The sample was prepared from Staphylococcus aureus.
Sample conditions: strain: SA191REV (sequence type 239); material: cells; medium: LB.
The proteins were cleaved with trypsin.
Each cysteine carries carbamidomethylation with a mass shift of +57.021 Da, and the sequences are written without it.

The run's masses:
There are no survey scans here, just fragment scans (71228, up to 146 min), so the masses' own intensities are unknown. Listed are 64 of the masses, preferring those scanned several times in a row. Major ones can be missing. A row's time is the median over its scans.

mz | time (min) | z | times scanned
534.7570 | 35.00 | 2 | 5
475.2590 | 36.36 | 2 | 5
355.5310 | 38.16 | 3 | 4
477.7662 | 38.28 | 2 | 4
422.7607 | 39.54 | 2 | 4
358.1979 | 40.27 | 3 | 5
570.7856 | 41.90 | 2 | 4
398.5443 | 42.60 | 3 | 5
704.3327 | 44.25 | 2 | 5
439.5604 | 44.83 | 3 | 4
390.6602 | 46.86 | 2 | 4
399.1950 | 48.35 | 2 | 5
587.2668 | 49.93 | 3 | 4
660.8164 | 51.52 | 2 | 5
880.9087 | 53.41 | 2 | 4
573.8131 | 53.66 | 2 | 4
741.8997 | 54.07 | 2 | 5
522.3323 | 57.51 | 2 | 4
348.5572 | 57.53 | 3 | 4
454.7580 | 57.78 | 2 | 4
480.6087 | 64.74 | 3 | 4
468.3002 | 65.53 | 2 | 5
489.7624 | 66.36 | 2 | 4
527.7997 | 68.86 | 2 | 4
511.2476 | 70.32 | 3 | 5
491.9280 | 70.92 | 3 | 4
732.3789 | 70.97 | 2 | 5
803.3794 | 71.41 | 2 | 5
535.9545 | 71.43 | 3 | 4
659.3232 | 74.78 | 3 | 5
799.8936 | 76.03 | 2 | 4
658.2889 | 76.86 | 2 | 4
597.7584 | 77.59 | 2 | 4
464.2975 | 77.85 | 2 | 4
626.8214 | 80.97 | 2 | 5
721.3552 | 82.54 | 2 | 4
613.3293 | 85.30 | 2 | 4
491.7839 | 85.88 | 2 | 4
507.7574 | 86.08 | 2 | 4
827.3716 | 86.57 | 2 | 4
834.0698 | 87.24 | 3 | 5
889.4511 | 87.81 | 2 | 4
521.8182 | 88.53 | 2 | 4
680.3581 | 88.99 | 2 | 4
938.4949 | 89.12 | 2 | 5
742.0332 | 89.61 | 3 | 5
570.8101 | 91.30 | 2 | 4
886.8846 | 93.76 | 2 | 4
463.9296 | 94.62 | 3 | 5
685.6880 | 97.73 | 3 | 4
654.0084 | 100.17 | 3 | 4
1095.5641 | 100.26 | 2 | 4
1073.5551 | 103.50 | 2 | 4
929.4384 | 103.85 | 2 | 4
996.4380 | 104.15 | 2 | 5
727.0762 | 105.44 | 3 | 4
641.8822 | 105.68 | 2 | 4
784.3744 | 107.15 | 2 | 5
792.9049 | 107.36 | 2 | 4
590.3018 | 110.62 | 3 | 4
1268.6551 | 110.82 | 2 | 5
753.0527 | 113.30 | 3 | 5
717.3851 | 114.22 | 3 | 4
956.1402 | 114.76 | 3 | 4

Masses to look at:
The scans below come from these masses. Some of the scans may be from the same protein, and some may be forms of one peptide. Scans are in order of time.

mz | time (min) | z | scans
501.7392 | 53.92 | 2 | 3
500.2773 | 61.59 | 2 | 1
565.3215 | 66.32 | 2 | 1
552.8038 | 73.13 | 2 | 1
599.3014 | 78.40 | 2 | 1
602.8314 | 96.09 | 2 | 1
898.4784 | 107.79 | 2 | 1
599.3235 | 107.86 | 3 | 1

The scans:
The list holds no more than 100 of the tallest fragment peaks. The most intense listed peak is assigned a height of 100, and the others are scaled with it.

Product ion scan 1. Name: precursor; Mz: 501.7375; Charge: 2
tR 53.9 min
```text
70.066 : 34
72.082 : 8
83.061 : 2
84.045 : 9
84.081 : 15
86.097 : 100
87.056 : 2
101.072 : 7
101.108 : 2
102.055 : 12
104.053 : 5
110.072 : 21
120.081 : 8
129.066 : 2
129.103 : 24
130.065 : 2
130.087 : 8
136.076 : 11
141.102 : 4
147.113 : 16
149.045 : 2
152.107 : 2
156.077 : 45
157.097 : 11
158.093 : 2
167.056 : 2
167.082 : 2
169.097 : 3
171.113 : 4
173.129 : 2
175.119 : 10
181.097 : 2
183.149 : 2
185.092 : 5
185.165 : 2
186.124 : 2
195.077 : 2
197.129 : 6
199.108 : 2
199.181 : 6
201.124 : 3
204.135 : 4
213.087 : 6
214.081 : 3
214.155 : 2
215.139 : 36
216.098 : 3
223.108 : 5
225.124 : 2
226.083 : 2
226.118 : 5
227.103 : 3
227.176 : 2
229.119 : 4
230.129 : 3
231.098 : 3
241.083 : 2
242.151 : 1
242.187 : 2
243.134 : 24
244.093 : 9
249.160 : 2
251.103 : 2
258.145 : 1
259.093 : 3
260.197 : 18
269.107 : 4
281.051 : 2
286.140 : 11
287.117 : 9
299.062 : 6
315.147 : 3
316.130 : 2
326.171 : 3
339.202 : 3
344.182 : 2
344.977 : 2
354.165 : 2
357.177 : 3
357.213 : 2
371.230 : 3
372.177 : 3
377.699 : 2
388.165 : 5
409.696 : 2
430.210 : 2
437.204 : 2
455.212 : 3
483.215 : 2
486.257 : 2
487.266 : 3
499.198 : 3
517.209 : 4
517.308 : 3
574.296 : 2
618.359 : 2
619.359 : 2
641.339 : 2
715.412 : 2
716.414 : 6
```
Identified fragments:
ion	m/z
y_1	156.077
y_2	287.117
y_3	388.165
y_4	517.209
b_2	243.134
b_3	372.177
y_2-H2O	269.107
y_4-H2O	499.198
b_2-H2O	225.124
b_3-H2O	354.165
a_2	215.139
a_3	344.182
E-H2O immonium	84.045
L/I immonium	86.097
E immonium	102.055
M immonium	104.053
H immonium	110.072
Assignment: LEEIETMH picked at isotope +1 (high)
From: Signal peptidase II (EQ90_11015, A0A2C9TJZ9)

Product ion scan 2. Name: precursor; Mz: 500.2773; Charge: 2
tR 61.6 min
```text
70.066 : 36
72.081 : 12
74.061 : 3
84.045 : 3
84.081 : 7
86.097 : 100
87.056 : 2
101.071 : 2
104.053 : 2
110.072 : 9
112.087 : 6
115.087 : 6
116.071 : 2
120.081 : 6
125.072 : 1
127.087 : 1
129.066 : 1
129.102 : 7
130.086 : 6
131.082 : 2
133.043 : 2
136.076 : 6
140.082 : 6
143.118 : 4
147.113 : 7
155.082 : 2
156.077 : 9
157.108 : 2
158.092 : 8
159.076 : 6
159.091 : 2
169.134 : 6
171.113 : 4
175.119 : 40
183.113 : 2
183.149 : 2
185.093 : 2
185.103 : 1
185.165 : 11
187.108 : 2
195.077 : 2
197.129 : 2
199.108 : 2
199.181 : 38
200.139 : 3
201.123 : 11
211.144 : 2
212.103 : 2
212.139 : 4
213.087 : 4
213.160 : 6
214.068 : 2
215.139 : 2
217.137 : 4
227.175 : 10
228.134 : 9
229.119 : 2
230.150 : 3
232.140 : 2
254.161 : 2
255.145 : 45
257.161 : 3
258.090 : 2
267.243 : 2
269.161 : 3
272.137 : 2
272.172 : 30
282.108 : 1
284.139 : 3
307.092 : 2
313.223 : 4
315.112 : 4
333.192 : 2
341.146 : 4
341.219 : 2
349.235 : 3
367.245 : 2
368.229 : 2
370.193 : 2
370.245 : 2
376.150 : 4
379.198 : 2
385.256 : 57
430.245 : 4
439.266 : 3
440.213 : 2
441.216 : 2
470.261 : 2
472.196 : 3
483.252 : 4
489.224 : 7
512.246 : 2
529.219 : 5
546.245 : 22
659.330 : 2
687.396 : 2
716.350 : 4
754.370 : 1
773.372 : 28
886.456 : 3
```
Identified fragments:
ion	m/z
y_1	175.119
y_2	232.140
y_4	489.224
y_5	546.245
y_6	659.330
y_7	716.350
y_8	773.372
y_9	886.456
b_2	227.175
b_4	341.219
y_1-H2O	157.108
y_1-NH3	158.092
y_4-NH3	472.196
y_5-NH3	529.219
a_2	199.181
a_4	313.223
internal GP-CO	127.087
internal LG-CO	143.118
internal GP	155.082
internal LG	171.113
internal LGG	228.134
internal PC	258.090
internal GPC	315.112
P immonium	70.066
L/I immonium	86.097
R-NH3 immonium	112.087
C(cam) immonium	133.043
Assignment: LLGGIGPCGR (high)
From: Signal peptidase II (EQ90_11015, A0A2C9TJZ9)

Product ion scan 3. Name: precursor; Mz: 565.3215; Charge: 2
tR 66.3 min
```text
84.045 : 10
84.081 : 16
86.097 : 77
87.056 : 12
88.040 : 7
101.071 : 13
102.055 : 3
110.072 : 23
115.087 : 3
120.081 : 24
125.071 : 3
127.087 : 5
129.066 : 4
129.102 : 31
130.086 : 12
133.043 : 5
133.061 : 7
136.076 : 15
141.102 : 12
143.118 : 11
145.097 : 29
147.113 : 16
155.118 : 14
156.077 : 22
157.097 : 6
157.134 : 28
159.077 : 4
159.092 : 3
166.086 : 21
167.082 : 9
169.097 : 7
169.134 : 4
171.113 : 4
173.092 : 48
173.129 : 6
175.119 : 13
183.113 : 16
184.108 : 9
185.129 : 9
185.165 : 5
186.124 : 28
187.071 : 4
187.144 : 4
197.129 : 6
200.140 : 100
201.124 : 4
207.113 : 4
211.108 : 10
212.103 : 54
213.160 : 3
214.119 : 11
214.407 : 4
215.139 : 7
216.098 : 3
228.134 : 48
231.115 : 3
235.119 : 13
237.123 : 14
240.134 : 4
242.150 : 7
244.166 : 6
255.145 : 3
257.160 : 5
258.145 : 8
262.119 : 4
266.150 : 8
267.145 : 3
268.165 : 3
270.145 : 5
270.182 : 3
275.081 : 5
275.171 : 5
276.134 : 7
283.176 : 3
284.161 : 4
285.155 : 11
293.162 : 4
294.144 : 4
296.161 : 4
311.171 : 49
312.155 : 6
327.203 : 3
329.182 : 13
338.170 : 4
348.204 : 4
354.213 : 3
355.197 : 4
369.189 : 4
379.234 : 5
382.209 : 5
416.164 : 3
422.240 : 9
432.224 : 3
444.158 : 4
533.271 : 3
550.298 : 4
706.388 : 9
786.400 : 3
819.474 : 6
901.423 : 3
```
Identified fragments:
ion	m/z
y_1	147.113
y_2	275.171
y_3	422.240
y_4	550.298
y_6	706.388
y_7	819.474
b_2	212.103
b_3	311.171
y_1-H2O	129.102
y_1-NH3	130.086
y_2-H2O	257.160
y_2-NH3	258.145
y_4-NH3	533.271
b_3-H2O	293.162
b_3-NH3	294.144
a_2	184.108
a_3	283.176
internal VIG	270.182
internal GVQ	285.155
internal NVI	327.203
internal GVQF	432.224
Q-NH3 immonium	84.045
K-NH3 immonium	84.081
L/I immonium	86.097
N immonium	87.056
Q immonium	101.071
F immonium	120.081
Assignment: PNVIGVQFQK (very high)
From: Signal peptidase II (EQ90_11015, A0A2C9TJZ9)

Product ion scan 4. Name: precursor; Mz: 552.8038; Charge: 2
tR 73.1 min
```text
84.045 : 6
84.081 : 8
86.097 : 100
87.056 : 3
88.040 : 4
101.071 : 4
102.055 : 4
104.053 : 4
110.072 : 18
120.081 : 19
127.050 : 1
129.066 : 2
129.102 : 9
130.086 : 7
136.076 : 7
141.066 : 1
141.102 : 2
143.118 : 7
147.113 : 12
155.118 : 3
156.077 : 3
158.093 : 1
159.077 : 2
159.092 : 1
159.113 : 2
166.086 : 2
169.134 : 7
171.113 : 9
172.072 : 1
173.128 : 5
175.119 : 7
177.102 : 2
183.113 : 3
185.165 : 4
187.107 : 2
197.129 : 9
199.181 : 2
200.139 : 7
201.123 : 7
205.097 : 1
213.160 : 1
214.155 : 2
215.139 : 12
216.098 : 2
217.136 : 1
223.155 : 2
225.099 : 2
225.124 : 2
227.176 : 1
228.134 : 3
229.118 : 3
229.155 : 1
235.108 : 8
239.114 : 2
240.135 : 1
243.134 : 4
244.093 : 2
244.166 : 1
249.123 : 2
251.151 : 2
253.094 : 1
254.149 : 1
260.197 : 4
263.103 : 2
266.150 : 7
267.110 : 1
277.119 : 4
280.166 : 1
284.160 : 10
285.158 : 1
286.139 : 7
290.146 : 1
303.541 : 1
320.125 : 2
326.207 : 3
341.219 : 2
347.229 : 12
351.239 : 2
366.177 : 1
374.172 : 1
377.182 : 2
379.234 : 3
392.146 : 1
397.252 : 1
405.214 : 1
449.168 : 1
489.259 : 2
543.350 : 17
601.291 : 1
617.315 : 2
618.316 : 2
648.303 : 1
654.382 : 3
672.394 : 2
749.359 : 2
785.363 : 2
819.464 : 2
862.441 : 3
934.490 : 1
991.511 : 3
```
Identified fragments:
ion	m/z
y_1	147.113
y_2	260.197
y_3	347.229
y_5	543.350
y_6	672.394
y_7	819.464
y_8	934.490
y_9	991.511
b_2	171.113
b_3	286.139
y_1-H2O	129.102
y_1-NH3	130.086
y_6-H2O	654.382
a_2	143.118
internal VS-CO	159.113
internal PV-CO	169.134
internal SI-CO	173.128
internal SI-H2O	183.113
internal VS	187.107
internal PV	197.129
internal SI	201.123
internal DF-CO	235.108
internal FE-CO	249.123
internal DF	263.103
internal PVS-H2O	266.150
internal FE	277.119
internal PVS	284.160
internal GDF	320.125
internal FEP	374.172
internal DFE	392.146
internal GDFE	449.168
E-H2O immonium	84.045
K-NH3 immonium	84.081
L/I immonium	86.097
D immonium	88.040
E immonium	102.055
F immonium	120.081
Assignment: LGDFEPVSIK (high)
From: Signal peptidase II (EQ90_11015, A0A2C9TJZ9)

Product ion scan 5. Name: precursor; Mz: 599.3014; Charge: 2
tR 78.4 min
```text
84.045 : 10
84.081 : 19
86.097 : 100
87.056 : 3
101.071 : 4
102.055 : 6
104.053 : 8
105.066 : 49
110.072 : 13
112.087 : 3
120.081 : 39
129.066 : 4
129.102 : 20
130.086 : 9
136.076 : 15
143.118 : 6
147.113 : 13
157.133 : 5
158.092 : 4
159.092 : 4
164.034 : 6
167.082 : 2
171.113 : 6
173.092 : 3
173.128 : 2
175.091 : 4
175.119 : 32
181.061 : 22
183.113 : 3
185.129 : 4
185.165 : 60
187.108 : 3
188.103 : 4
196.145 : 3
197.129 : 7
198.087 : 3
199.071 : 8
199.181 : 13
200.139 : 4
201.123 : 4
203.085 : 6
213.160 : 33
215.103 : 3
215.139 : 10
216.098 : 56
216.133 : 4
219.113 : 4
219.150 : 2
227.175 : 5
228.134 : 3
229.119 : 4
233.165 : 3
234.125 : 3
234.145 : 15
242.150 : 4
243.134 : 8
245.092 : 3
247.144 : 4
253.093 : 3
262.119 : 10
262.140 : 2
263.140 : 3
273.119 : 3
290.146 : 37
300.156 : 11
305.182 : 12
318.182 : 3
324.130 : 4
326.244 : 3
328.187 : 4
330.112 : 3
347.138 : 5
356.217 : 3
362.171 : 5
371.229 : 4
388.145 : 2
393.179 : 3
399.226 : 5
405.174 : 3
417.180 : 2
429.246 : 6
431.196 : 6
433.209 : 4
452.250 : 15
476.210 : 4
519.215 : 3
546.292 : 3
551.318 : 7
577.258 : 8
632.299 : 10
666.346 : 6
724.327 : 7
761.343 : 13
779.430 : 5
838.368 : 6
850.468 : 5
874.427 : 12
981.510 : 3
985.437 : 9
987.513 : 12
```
Identified fragments:
ion	m/z
y_1	175.119
y_2	290.146
y_3	405.174
y_4	476.210
y_5	577.258
y_6	724.327
y_7	838.368
y_8	985.437
b_2	213.160
y_1-NH3	158.092
y_2-NH3	273.119
y_3-NH3	388.145
a_2	185.165
L/I immonium	86.097
N immonium	87.056
R-NH3 immonium	112.087
F immonium	120.081
Assignment: VIFNFTADDR (very high)
From: Signal peptidase II (EQ90_11015, A0A2C9TJZ9)
Probably co-isolated: SQMALDVFASK, charge 2, m/z 598.80; its peaks: y_1 147.113, b_2 216.098, y_2 234.145, y_3 305.182, b_3 347.138, y_4 452.250, y_5 551.318, y_6 666.346, y_7 779.430, y_8 850.468, y_9 981.510

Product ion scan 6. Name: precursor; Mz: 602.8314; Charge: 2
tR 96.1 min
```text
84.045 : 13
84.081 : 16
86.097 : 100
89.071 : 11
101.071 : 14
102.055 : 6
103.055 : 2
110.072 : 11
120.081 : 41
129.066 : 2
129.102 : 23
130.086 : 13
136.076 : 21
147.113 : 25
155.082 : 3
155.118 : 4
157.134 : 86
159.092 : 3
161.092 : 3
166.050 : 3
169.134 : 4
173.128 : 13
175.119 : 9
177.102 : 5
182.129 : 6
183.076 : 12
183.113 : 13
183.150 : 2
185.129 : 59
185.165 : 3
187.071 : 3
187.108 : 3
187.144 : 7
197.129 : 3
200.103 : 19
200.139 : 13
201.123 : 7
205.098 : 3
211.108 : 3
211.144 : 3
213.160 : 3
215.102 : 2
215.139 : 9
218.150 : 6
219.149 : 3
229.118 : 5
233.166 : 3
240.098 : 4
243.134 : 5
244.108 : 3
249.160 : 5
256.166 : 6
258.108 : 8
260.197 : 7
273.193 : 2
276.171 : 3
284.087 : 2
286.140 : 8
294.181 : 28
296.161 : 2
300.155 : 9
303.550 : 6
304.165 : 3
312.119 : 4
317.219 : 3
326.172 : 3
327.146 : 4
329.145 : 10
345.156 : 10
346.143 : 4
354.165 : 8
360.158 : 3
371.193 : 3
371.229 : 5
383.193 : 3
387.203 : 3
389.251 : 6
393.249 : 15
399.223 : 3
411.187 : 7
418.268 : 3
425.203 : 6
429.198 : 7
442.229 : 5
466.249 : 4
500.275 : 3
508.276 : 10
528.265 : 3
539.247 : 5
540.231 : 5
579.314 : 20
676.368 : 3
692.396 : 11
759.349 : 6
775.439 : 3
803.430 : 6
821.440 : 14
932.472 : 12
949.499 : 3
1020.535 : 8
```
Identified fragments:
ion	m/z
y_1	147.113
y_2	294.181
y_3	393.249
y_4	508.276
y_5	579.314
y_6	692.396
y_7	821.440
y_8	949.499
y_9	1020.535
b_2	185.129
b_3	256.166
y_1-H2O	129.102
y_1-NH3	130.086
y_2-H2O	276.171
y_7-H2O	803.430
y_8-NH3	932.472
y_8-H2O++	466.249
a_2	157.134
internal AD	187.071
internal DV-CO	187.108
internal AQ	200.103
internal DV	215.102
internal EI-CO	215.139
internal QE-H2O	240.098
internal EI	243.134
internal QE	258.108
internal ADV	286.140
internal IAD	300.155
internal AQE	329.145
internal QEI	371.193
internal IADV	399.223
internal EIAD	429.198
internal LAQE	442.229
E-H2O immonium	84.045
K-NH3 immonium	84.081
L/I immonium	86.097
Q immonium	101.071
E immonium	102.055
F immonium	120.081
Assignment: ALAQEIADVFK (very high)
From: Membrane protein (NCTC5664_01526, A0A380DTX0)

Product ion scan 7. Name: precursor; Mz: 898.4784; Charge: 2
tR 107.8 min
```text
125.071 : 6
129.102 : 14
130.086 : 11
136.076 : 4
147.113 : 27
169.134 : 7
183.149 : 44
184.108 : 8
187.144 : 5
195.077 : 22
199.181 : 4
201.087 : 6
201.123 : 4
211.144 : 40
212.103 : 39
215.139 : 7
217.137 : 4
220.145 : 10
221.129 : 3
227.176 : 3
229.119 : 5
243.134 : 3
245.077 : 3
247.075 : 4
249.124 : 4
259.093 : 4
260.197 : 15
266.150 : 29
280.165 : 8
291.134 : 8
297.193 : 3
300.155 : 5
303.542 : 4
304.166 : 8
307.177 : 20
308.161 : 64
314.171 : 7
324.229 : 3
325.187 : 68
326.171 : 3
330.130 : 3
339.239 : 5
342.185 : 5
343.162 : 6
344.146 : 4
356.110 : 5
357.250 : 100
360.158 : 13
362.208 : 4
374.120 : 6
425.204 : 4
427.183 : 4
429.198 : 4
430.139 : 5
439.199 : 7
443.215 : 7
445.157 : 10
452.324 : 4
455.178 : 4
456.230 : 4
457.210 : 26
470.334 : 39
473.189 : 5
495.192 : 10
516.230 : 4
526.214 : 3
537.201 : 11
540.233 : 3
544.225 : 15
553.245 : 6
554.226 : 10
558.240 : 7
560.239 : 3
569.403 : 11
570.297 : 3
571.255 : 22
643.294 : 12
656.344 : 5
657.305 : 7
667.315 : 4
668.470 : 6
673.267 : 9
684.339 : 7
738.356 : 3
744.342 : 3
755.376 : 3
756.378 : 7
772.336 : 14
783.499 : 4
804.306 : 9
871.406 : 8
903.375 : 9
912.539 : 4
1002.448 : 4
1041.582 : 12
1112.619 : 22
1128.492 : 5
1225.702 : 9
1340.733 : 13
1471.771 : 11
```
Identified fragments:
ion	m/z
y_1	147.113
y_2	260.197
y_3	357.250
y_4	470.334
y_5	569.403
y_6	668.470
y_7	783.499
y_8	912.539
y_9	1041.582
y_10	1112.619
y_11	1225.702
y_12	1340.733
y_13	1471.771
b_2	212.103
b_3	325.187
b_4	456.230
b_5	571.255
b_6	684.339
b_7	755.376
b_10	1128.492
y_1-H2O	129.102
y_1-NH3	130.086
y_3-H2O	339.239
y_4-H2O	452.324
b_2-NH3	195.077
b_3-H2O	307.177
b_3-NH3	308.161
b_4-NH3	439.199
b_5-H2O	553.245
b_5-NH3	554.226
b_6-NH3	667.315
b_7-NH3	738.356
a_2	184.108
a_3	297.193
a_6	656.344
internal PL-CO	183.149
internal AE	201.087
internal DI-CO	201.123
internal PL	211.144
internal DI	229.119
internal ED	245.077
internal MD	247.075
internal EE	259.093
internal DIA	300.155
internal IAE	314.171
internal LPL	324.229
internal AEE	330.130
internal PLM	342.185
internal EDV	344.146
internal EED-H2O	356.110
internal LMD	360.158
internal EED	374.120
internal DIAE	429.198
internal IAEE	443.215
internal AEED	445.157
internal PLMD	457.210
internal EEDV	473.189
internal PLMDI	570.297
Assignment: NPLMDIAEEDVVLPLK (very high)
From: Signal peptidase II (EQ90_11015, A0A2C9TJZ9)

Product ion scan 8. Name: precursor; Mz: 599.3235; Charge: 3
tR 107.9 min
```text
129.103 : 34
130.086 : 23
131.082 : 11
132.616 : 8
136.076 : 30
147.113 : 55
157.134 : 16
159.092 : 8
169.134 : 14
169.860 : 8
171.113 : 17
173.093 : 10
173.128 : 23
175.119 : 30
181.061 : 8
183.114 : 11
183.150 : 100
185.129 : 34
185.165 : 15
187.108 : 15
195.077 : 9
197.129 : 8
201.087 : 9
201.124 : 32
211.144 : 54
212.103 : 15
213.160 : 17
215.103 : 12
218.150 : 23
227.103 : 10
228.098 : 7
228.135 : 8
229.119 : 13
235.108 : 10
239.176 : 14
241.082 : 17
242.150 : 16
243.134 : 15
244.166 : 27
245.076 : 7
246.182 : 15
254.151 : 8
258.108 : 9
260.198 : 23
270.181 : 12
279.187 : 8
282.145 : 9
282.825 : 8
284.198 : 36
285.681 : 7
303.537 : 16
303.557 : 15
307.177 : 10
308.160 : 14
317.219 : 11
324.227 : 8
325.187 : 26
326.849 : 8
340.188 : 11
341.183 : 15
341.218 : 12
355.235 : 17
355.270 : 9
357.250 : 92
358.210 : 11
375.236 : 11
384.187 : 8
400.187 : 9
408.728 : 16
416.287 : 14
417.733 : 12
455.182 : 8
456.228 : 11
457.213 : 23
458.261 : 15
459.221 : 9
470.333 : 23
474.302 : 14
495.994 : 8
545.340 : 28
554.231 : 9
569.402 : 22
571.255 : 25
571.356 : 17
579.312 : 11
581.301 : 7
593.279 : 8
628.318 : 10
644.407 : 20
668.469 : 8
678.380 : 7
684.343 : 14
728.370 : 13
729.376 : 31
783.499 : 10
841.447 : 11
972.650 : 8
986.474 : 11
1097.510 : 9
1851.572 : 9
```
The same neutral mass as scan 7, in a different charge state and at about the same time. Shared peaks include that scan's b_6, y_1, y_2, y_3, y_4, y_5, y_6 and y_7.
Identified fragments:
ion	m/z
y_1	147.113
y_2	260.198
y_3	357.250
y_4	470.333
y_5	569.402
y_6	668.469
y_7	783.499
b_2	212.103
b_3	325.187
b_4	456.228
b_5	571.255
b_6	684.343
y_1-H2O	129.103
y_1-NH3	130.086
b_2-NH3	195.077
b_3-H2O	307.177
b_3-NH3	308.160
b_5-NH3	554.231
internal LPL	324.227
internal PLMD	457.213
Assignment: NPLMDIAEEDVVLPLK (very high)
From: Signal peptidase II (EQ90_11015, A0A2C9TJZ9)

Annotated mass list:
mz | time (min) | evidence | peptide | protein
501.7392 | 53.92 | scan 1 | LEEIETMH picked at isotope +1 | Signal peptidase II (A0A2C9TJZ9)
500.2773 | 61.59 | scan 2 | LLGGIGPCGR | Signal peptidase II (A0A2C9TJZ9)
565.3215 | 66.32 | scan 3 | PNVIGVQFQK | Signal peptidase II (A0A2C9TJZ9)
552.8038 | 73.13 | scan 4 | LGDFEPVSIK | Signal peptidase II (A0A2C9TJZ9)
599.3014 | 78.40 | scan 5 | VIFNFTADDR | Signal peptidase II (A0A2C9TJZ9)
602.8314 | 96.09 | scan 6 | ALAQEIADVFK | Membrane protein (A0A380DTX0)
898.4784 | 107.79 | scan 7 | NPLMDIAEEDVVLPLK | Signal peptidase II (A0A2C9TJZ9)
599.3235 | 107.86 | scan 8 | NPLMDIAEEDVVLPLK | Signal peptidase II (A0A2C9TJZ9)

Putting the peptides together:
- Scans 1, 2, 3, 4, 5, 7 and 8: 6 peptides of Signal peptidase II (EQ90_11015, A0A2C9TJZ9). These scans cover residues 2-11, 46-61, 114-123, 154-163, 171-180 and 260-267 of its 267 residues.